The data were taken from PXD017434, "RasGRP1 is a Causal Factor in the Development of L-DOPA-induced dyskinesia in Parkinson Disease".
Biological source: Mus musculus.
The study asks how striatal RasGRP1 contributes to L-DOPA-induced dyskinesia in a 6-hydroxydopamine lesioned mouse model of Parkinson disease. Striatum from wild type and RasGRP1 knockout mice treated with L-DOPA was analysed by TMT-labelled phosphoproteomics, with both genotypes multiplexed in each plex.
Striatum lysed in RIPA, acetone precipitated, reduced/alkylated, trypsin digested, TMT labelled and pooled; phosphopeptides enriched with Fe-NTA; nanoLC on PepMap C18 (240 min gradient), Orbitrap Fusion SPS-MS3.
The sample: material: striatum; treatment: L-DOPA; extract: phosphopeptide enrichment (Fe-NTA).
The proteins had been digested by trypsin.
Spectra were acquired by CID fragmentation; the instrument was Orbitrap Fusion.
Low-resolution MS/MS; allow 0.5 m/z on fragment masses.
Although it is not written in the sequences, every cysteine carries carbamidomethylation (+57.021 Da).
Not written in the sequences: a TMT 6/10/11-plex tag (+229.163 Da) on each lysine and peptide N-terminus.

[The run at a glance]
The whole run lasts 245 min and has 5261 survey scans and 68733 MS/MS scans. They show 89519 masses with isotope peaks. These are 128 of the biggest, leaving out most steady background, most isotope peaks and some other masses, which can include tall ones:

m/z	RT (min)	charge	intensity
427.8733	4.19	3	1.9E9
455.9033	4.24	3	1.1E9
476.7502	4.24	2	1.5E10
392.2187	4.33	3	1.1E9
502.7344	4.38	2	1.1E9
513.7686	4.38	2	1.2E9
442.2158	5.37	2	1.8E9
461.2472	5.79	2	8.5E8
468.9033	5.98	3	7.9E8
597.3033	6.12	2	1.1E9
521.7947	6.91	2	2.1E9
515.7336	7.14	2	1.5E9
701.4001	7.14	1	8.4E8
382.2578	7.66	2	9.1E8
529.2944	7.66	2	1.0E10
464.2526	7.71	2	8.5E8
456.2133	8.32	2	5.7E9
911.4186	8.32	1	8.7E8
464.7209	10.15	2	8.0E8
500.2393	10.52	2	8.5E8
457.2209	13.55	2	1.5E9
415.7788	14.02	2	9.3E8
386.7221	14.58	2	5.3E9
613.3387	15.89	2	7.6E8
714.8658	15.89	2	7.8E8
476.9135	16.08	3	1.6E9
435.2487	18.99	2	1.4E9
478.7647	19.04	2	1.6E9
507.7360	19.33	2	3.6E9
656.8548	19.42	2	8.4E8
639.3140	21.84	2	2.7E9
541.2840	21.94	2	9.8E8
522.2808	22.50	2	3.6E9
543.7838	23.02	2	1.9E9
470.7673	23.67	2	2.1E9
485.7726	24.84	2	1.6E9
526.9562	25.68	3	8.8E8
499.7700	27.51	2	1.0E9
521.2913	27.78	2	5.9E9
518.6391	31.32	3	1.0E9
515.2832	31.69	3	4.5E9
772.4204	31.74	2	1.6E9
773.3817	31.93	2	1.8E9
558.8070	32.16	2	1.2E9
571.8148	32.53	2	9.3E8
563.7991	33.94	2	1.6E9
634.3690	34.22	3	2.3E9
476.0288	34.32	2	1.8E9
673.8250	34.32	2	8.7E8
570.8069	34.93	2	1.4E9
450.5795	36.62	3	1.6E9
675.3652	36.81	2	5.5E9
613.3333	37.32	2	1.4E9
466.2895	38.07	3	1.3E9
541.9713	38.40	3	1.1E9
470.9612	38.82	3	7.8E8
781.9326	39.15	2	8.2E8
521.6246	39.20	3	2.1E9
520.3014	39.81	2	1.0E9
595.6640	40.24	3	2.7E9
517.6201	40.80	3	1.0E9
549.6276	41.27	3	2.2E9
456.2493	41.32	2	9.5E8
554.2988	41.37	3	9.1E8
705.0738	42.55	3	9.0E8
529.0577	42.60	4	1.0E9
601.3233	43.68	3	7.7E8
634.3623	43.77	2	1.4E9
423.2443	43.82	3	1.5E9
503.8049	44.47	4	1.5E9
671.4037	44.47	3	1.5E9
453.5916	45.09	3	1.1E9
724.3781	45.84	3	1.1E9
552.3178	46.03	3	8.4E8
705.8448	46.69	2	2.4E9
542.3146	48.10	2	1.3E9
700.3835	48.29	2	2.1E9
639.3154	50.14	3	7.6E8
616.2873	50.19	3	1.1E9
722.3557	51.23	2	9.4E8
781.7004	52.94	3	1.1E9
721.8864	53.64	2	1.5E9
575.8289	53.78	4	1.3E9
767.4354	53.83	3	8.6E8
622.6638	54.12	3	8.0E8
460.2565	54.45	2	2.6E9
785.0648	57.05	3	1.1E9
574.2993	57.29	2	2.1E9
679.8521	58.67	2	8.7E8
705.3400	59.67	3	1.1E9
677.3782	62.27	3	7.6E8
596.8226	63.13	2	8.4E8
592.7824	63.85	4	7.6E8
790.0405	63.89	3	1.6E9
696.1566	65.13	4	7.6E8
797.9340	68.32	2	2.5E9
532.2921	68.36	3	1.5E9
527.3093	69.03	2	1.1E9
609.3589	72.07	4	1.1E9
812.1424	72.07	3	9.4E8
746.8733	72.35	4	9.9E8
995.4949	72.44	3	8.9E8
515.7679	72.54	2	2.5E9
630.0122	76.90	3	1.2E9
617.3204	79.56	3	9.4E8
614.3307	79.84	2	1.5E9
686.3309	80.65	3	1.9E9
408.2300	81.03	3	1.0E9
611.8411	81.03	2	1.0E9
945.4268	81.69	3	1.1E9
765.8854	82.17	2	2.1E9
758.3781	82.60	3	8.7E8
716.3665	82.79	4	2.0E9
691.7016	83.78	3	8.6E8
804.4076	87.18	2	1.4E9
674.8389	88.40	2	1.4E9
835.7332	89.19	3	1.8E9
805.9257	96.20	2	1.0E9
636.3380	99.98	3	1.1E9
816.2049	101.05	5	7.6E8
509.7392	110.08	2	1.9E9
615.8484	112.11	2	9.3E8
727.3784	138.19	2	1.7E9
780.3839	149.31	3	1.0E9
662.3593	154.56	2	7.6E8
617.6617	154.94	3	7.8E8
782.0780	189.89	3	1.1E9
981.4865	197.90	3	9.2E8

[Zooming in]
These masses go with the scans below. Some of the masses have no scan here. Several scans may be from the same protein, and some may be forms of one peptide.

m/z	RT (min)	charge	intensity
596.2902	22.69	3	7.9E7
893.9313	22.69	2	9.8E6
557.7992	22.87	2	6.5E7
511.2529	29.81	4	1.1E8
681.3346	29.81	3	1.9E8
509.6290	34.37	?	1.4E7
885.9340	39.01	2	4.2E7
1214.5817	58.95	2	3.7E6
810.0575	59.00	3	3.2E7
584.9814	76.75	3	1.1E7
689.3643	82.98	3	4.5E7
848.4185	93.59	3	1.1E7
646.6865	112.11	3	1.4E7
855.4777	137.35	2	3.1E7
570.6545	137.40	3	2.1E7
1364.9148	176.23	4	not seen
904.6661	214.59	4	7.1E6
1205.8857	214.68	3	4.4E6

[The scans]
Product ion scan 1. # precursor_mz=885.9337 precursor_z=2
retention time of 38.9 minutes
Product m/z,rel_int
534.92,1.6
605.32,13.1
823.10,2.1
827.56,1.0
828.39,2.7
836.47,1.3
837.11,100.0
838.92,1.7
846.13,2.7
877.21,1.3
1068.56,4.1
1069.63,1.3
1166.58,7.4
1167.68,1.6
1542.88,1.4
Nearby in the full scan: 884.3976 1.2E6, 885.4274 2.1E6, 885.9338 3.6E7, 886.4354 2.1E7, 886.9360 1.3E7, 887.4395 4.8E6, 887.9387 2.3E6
Interpreted peaks:
1166.58 → y7
605.32 → b3 +MED
1068.56 → y7-98
837.11 → parent-98^2
1167.68 → y7 isotope
Possible peptides:
1. MEDPQRS(+79.97)QNK 0.60
Protein: Ephexin-1 (Ngef, Q8CHT1), if the peptide is right

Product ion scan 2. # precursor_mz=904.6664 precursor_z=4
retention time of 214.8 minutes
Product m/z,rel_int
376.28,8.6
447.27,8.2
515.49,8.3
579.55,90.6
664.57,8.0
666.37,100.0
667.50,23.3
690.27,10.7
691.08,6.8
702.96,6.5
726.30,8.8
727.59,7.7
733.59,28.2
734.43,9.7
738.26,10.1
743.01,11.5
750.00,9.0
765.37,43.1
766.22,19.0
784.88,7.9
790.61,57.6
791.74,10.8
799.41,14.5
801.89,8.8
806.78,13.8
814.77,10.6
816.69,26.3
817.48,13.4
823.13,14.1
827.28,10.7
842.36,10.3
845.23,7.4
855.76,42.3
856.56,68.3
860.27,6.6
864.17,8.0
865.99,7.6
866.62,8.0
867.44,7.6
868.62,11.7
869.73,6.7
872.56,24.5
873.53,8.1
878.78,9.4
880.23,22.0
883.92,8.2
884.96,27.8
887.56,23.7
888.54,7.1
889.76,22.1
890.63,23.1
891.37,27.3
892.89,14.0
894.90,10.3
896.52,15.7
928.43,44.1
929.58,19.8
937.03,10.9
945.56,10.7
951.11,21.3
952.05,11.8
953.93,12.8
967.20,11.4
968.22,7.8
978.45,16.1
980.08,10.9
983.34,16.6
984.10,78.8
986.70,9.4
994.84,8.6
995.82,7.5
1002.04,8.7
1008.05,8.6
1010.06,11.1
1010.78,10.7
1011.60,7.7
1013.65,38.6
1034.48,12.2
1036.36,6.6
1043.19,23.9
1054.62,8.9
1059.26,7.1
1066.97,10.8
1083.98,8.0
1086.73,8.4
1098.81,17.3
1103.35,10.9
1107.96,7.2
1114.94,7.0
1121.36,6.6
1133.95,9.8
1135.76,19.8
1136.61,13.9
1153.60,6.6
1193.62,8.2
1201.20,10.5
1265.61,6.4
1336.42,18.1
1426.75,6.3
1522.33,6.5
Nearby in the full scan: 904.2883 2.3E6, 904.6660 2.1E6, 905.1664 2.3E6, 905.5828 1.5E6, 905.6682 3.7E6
Interpreted peaks:
579.55 → y5
666.37 → y6 +S
765.37 → y7 +V
928.43 → y8 +Y
866.62 → y16^2
953.93 → y18^2 +SS
1010.06 → y19^2 +L
1043.19 → b17^2
1135.76 → b19^2 +QG
1201.20 → b20^2 +M
1265.61 → b21^2 +E
1086.73 → b19-98^2 or y10
880.23 → parent-98^4
667.50 → y6 isotope
766.22 → y7 isotope
929.58 → y8 isotope
Possible peptides:
1. AMT(+79.97)PEQEETASLLSSVTQGMESAYVSPSGYR 0.45
2. AMTPEQEETAS(+79.97)LLSSVTQGMESAYVSPSGYR 0.25
3. AMTPEQEET(+79.97)ASLLSSVTQGMESAYVSPSGYR 0.20
The doubt is over which residue is modified.
Protein: Rab GTPase-binding effector protein 1 (Rabep1, O35551)

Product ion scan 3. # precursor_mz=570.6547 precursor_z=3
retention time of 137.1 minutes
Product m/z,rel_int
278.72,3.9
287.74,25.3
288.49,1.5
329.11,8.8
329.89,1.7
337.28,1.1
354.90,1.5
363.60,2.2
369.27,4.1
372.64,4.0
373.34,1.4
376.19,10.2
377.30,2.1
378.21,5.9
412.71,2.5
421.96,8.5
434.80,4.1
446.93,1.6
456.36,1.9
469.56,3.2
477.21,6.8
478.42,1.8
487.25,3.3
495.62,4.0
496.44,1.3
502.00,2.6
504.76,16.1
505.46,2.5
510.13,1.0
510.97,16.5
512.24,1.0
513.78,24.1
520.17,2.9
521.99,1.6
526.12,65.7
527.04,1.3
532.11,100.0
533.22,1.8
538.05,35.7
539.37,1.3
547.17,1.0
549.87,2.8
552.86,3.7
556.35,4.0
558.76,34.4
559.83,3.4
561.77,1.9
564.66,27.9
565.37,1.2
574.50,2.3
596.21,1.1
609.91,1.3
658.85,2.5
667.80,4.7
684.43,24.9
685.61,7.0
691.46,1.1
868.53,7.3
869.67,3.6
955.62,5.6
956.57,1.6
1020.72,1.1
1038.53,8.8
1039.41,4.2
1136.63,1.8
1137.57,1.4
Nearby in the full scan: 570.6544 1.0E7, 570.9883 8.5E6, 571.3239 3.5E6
Interpreted peaks:
376.19 → y1 +K
477.21 → y2 +T
574.50 → y3 +P
287.74 → y3^2
378.21 → y4^2 +T(+79.97)
421.96 → y5^2 +S
513.78 → y7^2 +PS
868.53 → b6
434.80 → b6^2
955.62 → b7 +S
667.80 → b10^2 +T(+79.97)PT
556.35 → y3-18
329.11 → y4-98^2
372.64 → y5-98^2
412.71 → y5-18^2
504.76 → y7-18^2
1038.53 → b8-98
658.85 → b10-18^2
684.43 → b4 or y10^2
538.05 → parent-98^3
564.66 → parent-18^3
377.30 → y1 isotope
869.67 → b6 isotope
956.57 → b7 isotope
1039.41 → b8-98 isotope
Possible peptides:
1. LLLDPSST(+79.97)PTK 0.99
Protein: Ragulator complex protein LAMTOR1 (Lamtor1, Q9CQ22)

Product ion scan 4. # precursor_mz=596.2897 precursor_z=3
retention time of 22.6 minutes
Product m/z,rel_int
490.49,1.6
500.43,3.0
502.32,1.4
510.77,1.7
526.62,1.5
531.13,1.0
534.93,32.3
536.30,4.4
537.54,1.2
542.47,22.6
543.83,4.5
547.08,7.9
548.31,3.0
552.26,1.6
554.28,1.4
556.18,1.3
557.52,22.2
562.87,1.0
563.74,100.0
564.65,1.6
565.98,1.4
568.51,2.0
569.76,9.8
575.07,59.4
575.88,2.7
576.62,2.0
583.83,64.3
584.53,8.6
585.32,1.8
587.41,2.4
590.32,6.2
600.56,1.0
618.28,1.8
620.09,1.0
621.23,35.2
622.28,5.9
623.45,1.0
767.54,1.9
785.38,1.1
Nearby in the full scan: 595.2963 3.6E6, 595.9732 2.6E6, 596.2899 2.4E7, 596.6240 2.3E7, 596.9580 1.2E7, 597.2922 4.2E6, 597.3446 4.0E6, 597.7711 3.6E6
Interpreted peaks:
583.83 → y7^2
621.23 → b3 +M(+15.99)ED
536.30 → b7-98^2
534.93 → y7-98^2 or y6^2
563.74 → parent-98^3
622.28 → b3 isotope
Possible peptides:
1. M(+15.99)EDPQRS(+79.97)QNK 0.95
Protein: Ephexin-1 (Ngef, Q8CHT1)

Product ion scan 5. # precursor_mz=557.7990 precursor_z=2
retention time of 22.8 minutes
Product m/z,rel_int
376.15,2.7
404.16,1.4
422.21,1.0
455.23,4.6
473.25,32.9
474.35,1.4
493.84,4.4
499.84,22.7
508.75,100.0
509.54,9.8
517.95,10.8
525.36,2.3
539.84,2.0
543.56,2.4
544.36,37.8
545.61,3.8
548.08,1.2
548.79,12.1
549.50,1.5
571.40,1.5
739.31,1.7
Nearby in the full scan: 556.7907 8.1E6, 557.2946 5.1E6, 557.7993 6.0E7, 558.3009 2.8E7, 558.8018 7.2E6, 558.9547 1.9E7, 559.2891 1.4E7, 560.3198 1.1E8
Interpreted peaks: none made
Possible peptides: none found

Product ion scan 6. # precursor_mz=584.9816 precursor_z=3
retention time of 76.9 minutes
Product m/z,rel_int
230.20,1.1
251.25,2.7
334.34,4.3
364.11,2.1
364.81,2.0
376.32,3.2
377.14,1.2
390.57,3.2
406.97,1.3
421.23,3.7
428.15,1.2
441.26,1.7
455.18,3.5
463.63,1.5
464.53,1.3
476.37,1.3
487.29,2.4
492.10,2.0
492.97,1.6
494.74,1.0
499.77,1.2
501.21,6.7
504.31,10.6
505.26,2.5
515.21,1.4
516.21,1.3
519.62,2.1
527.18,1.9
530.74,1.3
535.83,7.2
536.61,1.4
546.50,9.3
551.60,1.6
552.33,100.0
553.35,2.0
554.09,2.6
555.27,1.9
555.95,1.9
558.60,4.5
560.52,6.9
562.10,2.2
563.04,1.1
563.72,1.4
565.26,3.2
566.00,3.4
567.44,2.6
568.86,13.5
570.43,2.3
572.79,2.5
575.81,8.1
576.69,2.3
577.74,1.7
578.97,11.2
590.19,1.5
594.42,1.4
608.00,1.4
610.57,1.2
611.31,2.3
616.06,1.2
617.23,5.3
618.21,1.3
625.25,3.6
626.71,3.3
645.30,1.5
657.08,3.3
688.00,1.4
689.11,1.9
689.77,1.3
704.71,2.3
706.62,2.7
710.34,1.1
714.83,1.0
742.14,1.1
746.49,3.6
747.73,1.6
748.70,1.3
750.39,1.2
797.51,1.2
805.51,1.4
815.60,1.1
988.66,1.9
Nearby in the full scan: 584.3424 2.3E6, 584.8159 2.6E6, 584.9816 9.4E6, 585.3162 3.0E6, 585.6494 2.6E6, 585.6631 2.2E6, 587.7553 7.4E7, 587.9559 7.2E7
Interpreted peaks:
376.32 → y1 +K
504.31 → y2 +Q
746.49 → y4 +EI
626.71 → y8^2
501.21 → b2 +RD
251.25 → b2^2
568.86 → b7^2
625.25 → b8^2 +I
487.29 → y2-17
334.34 → b4-98^2
390.57 → b5-98^2
455.18 → b6-98^2
519.62 → b7-98^2
570.43 → a3
552.33 → parent-98^3
377.14 → y1 isotope
505.26 → y2 isotope
Possible peptides:
1. RDPS(+79.97)LEEIQK 0.99
Protein: Stathmin-4 (Stmn4, P63042)

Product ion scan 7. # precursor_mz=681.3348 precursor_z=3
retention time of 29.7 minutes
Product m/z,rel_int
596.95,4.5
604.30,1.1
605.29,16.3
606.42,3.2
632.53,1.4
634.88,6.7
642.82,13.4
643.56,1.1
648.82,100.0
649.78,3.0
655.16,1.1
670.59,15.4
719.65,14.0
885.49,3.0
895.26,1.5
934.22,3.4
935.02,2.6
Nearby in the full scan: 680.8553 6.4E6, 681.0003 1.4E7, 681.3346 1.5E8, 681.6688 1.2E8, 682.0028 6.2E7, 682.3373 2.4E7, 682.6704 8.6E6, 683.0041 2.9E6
Interpreted peaks:
719.65 → y9^2
605.29 → b3 +MED
885.49 → b11-98^2
670.59 → y9-98^2 or y8^2
648.82 → parent-98^3
606.42 → b3 isotope
Possible peptides:
1. MEDPQRS(+79.97)QNKDR 0.90
Protein: Ephexin-1 (Ngef, Q8CHT1)

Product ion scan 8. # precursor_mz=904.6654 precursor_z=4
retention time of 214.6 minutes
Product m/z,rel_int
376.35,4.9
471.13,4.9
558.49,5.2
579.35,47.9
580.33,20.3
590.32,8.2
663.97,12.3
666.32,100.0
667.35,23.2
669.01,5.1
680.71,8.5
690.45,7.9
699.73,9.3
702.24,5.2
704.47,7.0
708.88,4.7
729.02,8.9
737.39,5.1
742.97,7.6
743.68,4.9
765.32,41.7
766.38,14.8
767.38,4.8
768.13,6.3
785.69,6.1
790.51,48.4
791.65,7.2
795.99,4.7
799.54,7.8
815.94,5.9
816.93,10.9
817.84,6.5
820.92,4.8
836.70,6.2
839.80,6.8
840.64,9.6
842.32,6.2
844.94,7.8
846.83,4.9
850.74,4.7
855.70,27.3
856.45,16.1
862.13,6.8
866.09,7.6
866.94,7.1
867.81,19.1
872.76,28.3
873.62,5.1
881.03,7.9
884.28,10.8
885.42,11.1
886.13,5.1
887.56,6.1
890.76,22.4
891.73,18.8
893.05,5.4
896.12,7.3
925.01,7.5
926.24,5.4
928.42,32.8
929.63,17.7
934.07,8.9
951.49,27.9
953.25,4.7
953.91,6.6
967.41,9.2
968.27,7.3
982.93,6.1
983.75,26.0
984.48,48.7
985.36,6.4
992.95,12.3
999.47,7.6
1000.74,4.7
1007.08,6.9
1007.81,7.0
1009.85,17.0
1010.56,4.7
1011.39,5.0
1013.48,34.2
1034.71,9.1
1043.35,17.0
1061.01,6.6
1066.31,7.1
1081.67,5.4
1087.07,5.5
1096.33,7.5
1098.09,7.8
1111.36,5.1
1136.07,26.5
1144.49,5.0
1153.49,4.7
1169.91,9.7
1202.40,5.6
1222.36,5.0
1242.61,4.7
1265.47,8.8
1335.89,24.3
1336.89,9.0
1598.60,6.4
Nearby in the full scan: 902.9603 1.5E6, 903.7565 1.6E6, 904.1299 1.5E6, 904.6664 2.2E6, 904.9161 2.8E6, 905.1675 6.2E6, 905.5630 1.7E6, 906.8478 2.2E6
Interpreted peaks:
579.35 → y5
666.32 → y6 +S
765.32 → y7 +V
928.42 → y8 +Y
999.47 → y9 +A
816.93 → y15^2
1009.85 → y19^2
967.41 → b6
1096.33 → b7 +E
663.97 → b9^2 +ET
992.95 → b16^2
1043.35 → b17^2 +T
1265.47 → b21^2
934.07 → b15-18^2
580.33 → y5 isotope
667.35 → y6 isotope
766.38 → y7 isotope
Possible peptides:
1. AMT(+79.97)PEQEETASLLSSVTQGMESAYVSPSGYR 0.90
2. AMTPEQEET(+79.97)ASLLSSVTQGMESAYVSPSGYR 0.05
The doubt is over which residue is modified.
Protein: Rab GTPase-binding effector protein 1 (Rabep1, O35551)

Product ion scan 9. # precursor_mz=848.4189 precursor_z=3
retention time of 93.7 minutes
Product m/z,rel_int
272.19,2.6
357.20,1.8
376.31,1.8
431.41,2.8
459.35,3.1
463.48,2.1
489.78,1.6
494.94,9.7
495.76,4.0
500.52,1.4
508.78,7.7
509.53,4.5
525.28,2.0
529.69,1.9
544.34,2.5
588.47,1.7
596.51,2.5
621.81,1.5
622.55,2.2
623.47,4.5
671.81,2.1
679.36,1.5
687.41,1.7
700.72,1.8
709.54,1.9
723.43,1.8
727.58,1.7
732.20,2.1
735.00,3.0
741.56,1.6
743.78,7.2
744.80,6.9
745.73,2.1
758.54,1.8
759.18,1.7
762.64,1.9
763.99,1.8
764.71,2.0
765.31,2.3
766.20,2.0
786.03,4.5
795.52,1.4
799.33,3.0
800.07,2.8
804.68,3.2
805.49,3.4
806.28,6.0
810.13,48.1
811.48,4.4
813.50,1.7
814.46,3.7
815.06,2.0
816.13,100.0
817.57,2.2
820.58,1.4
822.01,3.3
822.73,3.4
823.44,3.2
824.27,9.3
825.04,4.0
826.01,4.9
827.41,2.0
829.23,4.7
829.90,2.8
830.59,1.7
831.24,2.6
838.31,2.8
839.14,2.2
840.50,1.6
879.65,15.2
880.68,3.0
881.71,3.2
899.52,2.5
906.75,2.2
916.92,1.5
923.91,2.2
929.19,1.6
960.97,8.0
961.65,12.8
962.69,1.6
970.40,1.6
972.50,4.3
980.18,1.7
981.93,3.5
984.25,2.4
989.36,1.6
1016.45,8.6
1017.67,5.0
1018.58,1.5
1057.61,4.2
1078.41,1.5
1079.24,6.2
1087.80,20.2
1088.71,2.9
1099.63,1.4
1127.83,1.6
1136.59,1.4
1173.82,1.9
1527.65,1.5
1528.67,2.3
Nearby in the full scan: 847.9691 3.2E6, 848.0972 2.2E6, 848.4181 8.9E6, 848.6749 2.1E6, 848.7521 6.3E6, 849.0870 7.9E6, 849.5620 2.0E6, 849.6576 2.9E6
Interpreted peaks:
272.19 → y2 +PR
1057.61 → y9
459.35 → b5^2
1016.45 → b6 +V
508.78 → b6^2
743.78 → b10^2
879.65 → b13^2 +TGL
960.97 → b14^2 +Y
1528.67 → y14-98
1087.80 → b17-98^2
816.13 → parent-98^3
Possible peptides:
1. KGESGVPEEDTGLYPSS(+79.97)PR 0.80
2. KGESGVPEEDTGLYPS(+79.97)SPR 0.10
The doubt is over which residue is modified.
Protein: LysM and putative peptidoglycan-binding domain-containing protein 1 (Lysmd1, Q9D0E3)

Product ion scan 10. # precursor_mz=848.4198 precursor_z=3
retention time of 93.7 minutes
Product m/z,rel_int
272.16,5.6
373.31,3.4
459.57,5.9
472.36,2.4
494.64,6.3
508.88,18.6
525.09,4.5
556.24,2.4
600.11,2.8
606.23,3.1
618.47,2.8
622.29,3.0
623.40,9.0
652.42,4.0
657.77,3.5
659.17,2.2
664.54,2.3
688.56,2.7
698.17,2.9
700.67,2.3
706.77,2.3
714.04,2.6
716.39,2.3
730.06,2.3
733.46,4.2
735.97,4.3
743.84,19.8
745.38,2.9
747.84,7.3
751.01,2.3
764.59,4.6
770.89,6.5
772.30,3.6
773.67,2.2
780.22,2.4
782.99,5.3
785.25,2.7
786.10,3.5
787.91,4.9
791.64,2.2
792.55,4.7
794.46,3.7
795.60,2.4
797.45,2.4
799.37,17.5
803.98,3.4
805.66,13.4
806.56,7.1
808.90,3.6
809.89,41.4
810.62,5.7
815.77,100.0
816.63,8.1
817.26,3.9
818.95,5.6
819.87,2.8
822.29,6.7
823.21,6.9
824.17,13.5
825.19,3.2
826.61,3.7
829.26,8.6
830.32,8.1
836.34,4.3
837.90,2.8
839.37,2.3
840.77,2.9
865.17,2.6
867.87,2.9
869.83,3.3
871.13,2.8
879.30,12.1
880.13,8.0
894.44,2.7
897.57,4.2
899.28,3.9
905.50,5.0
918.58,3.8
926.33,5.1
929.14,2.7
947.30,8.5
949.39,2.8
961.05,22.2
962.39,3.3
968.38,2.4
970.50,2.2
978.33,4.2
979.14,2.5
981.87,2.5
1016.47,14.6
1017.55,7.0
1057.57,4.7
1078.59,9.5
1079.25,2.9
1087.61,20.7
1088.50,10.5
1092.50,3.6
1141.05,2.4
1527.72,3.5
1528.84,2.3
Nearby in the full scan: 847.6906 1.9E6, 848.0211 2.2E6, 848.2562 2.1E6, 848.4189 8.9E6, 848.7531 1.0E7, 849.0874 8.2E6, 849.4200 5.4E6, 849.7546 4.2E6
Interpreted peaks:
272.16 → y2 +PR
623.40 → y5 +PSS(+79.97)
899.28 → y7 +LY
1057.57 → y9 +TG
1527.72 → y13
1016.47 → b6
508.88 → b6^2
743.84 → b10^2
794.46 → b11^2 +T
879.30 → b13^2 +GL
961.05 → b14^2 +Y
805.66 → y14-17^2
1087.61 → b17-98^2
815.77 → parent-98^3
1017.55 → b6 isotope
Possible peptides:
1. KGESGVPEEDTGLYPSS(+79.97)PR 0.90
2. KGESGVPEEDTGLYPS(+79.97)SPR 0.05
The doubt is over which residue is modified.
Protein: LysM and putative peptidoglycan-binding domain-containing protein 1 (Lysmd1, Q9D0E3)

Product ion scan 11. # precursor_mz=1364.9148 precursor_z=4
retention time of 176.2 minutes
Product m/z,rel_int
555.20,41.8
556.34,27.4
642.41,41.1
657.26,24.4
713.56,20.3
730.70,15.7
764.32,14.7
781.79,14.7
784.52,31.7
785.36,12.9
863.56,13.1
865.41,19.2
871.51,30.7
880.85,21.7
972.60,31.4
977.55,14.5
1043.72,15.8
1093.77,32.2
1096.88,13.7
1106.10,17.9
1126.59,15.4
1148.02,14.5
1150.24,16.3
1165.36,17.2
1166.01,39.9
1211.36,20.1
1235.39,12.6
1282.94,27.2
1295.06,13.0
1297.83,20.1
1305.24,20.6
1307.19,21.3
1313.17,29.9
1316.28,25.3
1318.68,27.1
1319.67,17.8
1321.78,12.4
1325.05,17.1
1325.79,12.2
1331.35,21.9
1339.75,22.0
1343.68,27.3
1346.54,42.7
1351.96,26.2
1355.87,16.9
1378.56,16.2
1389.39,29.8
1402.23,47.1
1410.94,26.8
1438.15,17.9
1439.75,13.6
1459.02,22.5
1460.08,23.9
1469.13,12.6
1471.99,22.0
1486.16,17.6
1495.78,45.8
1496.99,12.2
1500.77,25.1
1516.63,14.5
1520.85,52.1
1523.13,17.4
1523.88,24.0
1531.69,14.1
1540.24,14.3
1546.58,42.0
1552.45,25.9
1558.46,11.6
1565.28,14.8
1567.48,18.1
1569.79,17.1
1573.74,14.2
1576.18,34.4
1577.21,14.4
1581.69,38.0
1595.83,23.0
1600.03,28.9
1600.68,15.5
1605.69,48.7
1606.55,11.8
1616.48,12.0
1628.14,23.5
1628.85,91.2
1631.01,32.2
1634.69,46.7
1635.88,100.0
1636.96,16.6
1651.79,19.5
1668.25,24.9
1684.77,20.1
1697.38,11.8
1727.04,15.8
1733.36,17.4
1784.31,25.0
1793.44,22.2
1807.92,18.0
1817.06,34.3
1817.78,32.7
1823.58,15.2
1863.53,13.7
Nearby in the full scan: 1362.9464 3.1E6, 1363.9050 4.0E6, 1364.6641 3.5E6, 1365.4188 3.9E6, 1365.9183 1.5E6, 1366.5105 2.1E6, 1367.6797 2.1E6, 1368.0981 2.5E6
Interpreted peaks: none made
Possible peptides: not identified

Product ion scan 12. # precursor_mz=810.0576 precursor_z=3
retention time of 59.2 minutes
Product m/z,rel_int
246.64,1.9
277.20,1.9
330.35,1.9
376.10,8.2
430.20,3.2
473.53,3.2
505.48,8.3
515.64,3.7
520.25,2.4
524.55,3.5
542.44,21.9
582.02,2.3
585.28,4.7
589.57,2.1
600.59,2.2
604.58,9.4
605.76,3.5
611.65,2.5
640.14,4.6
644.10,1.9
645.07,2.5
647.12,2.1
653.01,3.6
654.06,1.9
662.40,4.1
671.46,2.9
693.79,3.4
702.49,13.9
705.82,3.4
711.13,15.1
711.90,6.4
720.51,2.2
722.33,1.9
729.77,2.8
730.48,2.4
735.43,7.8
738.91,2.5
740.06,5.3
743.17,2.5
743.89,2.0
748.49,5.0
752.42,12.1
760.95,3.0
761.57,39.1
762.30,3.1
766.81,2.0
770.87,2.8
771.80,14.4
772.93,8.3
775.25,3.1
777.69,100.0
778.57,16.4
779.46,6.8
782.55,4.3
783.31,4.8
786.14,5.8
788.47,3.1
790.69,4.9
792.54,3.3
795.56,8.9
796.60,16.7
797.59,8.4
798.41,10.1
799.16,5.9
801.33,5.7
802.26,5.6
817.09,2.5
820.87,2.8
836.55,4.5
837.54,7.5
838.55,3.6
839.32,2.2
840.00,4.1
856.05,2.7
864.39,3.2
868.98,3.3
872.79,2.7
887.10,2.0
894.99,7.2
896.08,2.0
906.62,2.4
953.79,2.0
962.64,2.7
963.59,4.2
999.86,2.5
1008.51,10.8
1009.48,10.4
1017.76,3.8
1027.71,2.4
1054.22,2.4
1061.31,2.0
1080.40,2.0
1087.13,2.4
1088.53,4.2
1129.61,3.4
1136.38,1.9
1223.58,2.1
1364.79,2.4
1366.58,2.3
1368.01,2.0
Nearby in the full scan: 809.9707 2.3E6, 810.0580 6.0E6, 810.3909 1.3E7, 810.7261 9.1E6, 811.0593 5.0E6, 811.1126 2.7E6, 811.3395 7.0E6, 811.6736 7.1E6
Interpreted peaks:
376.10 → y1 +K
505.48 → y2 +E
735.43 → y4 +MV
836.55 → y5 +T
1008.51 → y7 +GD
894.99 → y14^2
711.13 → b10^2
542.44 → b3-98
798.41 → b13-98^2
604.58 → b9-98^2 or y3
777.69 → parent-98^3
Possible peptides:
1. SRS(+79.97)PTPQNQDGDTMVEK 0.85
2. SRSPT(+79.97)PQNQDGDTMVEK 0.05
The doubt is over which residue is modified.
Protein: Protein Aster-B (Gramd1b, Q80TI0)

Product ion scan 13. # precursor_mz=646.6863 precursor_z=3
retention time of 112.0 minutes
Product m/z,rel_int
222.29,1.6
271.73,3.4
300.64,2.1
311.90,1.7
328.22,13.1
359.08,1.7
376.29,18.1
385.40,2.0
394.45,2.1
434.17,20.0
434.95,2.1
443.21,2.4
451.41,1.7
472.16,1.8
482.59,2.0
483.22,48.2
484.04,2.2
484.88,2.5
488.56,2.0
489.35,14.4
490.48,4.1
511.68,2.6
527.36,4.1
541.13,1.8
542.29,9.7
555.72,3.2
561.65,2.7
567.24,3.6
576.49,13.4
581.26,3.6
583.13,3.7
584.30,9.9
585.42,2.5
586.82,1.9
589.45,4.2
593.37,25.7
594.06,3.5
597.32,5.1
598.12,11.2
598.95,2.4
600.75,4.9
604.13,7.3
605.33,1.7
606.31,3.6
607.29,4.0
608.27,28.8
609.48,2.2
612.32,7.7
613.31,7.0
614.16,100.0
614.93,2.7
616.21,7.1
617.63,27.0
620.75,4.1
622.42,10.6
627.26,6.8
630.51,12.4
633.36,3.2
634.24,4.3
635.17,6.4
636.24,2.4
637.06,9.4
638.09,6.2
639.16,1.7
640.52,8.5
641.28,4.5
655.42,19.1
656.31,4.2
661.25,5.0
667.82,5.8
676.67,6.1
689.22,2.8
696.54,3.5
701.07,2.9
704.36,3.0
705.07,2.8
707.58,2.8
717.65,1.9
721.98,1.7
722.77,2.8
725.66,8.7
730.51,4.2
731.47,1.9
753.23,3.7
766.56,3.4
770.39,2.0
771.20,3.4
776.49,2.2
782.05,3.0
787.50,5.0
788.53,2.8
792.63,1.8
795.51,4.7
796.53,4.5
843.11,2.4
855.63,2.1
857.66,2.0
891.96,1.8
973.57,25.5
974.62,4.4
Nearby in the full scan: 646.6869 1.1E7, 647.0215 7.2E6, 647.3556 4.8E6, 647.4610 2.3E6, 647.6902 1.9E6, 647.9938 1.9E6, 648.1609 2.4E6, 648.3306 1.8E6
Interpreted peaks:
376.29 → y1 +K
489.35 → y2 +L
617.63 → y3 +Q
730.51 → y4 +L
787.50 → y5 +G
973.57 → y7 +GE
593.37 → y9^2 +PN(+0.98)
483.22 → b6^2
576.49 → b8^2 +GE
725.66 → b11^2 +GLQ
542.29 → b3-98
271.73 → b3-98^2
655.42 → b4-98
328.22 → b4-98^2
434.17 → b6-98^2
527.36 → b8-98^2
614.16 → parent-98^3
490.48 → y2 isotope
656.31 → b4-98 isotope
731.47 → y4 isotope
788.53 → y5 isotope
974.62 → y7 isotope
Possible peptides:
1. RS(+79.97)SLPN(+0.98)GEGLQLK 0.70
Protein: Protein phosphatase 1H (Ppm1h, Q3UYC0), if the peptide is right

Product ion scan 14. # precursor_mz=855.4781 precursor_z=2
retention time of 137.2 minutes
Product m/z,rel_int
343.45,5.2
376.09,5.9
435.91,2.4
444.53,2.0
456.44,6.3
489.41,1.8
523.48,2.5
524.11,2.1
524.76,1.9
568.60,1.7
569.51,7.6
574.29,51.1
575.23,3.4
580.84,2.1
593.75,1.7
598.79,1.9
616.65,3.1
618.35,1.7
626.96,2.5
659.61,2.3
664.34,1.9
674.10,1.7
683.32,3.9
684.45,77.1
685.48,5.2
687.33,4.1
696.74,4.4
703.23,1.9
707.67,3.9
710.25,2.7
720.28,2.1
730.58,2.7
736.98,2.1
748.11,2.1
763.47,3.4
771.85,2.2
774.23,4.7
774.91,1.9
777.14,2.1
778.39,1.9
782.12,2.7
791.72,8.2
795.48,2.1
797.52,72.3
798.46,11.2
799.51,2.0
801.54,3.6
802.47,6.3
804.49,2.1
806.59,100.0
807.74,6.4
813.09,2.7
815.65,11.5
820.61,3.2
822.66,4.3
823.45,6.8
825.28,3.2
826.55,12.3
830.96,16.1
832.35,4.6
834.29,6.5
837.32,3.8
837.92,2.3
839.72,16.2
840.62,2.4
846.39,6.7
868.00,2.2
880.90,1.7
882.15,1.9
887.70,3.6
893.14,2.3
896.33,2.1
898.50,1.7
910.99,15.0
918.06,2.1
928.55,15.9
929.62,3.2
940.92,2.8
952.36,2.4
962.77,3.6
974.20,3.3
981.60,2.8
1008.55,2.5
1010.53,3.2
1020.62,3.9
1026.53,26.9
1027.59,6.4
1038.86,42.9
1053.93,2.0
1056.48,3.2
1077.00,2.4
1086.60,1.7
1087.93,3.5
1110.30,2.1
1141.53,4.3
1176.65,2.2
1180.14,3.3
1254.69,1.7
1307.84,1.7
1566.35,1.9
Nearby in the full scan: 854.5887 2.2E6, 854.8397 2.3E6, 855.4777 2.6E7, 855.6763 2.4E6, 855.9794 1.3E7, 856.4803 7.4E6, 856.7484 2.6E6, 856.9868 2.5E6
Interpreted peaks:
574.29 → y3 +PTK
1026.53 → y7
1141.53 → y8 +D
343.45 → b1 +L
456.44 → b2 +L
569.51 → b3 +L
684.45 → b4 +D
928.55 → y7-98
1008.55 → y7-18
763.47 → b5-18
1038.86 → b8-98
806.59 → parent-98^2
575.23 → y3 isotope
685.48 → b4 isotope
1027.59 → y7 isotope
Possible peptides:
1. LLLDPSST(+79.97)PTK 0.70
2. LLLDPSS(+79.97)TPTK 0.20
3. LLLDPS(+79.97)STPTK 0.10
The doubt is over which residue is modified.
Protein: Ragulator complex protein LAMTOR1 (Lamtor1, Q9CQ22)

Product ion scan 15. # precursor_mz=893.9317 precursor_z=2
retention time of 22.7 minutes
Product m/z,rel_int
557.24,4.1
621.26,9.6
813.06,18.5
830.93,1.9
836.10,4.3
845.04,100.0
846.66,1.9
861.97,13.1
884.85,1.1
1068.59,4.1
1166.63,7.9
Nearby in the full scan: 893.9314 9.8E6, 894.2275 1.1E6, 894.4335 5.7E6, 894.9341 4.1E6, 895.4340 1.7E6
Interpreted peaks:
1166.63 → y7
621.26 → b3 +M(+15.99)ED
1068.59 → y7-98
845.04 → parent-98^2
Possible peptides:
1. M(+15.99)EDPQRS(+79.97)QNK 0.60
Protein: Ephexin-1 (Ngef, Q8CHT1), if the peptide is right

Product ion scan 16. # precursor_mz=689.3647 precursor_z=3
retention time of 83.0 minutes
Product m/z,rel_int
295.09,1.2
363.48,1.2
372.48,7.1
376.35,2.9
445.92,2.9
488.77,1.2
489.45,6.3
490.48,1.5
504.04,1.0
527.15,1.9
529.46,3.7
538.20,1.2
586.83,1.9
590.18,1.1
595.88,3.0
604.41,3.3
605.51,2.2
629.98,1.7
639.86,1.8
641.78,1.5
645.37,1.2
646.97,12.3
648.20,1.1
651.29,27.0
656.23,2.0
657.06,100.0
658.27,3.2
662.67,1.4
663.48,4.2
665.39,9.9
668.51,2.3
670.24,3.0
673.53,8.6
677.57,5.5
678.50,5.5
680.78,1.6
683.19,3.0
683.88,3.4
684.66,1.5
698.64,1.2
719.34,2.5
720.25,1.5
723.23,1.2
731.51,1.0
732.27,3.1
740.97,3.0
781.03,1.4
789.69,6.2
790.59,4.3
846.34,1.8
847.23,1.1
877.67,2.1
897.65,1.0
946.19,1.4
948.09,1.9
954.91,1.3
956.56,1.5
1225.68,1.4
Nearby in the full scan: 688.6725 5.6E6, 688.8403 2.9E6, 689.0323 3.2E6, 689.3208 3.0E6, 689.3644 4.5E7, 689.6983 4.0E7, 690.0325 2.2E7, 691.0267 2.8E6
Interpreted peaks:
376.35 → y1 +K
604.41 → y3 +DI
719.34 → y4 +D
877.67 → y6 +SA
1225.68 → y9 +FSN
789.69 → b10^2
372.48 → b3-98^2
445.92 → b4-98^2
665.39 → b8-18^2
683.19 → b9-98^2
657.06 → parent-98^3
Possible peptides:
1. KSS(+79.97)FSNSADDIK 0.55
2. KS(+79.97)SFSNSADDIK 0.40
The doubt is over which residue is modified.
Protein: Chromobox protein homolog 5 (Cbx5, Q61686)

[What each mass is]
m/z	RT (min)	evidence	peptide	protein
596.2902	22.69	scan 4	M(+15.99)EDPQRS(+79.97)QNK	Ngef
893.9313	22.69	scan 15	M(+15.99)EDPQRS(+79.97)QNK (uncertain)	Ngef, if the peptide is right
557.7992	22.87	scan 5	not assigned	-
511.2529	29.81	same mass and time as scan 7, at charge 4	MEDPQRS(+79.97)QNKDR	Ngef
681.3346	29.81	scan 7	MEDPQRS(+79.97)QNKDR	Ngef
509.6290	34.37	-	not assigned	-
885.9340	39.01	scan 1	MEDPQRS(+79.97)QNK (uncertain)	Ngef, if the peptide is right
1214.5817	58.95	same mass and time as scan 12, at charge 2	SRS(+79.97)PTPQNQDGDTMVEK (site uncertain)	Gramd1b
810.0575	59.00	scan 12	SRS(+79.97)PTPQNQDGDTMVEK (site uncertain)	Gramd1b
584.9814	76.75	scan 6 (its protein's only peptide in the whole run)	RDPS(+79.97)LEEIQK	Stmn4 (rests on one peptide)
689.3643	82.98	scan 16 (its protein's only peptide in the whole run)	KSS(+79.97)FSNSADDIK (site uncertain)	Cbx5 (rests on one peptide)
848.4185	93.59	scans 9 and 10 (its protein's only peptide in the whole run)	KGESGVPEEDTGLYPSS(+79.97)PR (site uncertain)	Lysmd1 (rests on one peptide)
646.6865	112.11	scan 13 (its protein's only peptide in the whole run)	RS(+79.97)SLPN(+0.98)GEGLQLK (uncertain)	Ppm1h, if the peptide is right (rests on one peptide)
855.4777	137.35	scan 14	LLLDPSST(+79.97)PTK (site uncertain)	Lamtor1
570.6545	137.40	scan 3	LLLDPSST(+79.97)PTK	Lamtor1
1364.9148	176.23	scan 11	not assigned	-
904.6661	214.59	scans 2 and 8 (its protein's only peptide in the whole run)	AMT(+79.97)PEQEETASLLSSVTQGMESAYVSPSGYR (site uncertain)	Rabep1 (rests on one peptide)
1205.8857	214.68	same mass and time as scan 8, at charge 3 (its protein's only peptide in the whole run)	AMT(+79.97)PEQEETASLLSSVTQGMESAYVSPSGYR (site uncertain)	Rabep1 (rests on one peptide)

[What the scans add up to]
- Scans 4 and 7: 2 peptides of Ephexin-1 (Ngef, Q8CHT1). These scans cover residues 690-701 of its 710 residues. Scans 1 and 15 may belong here too.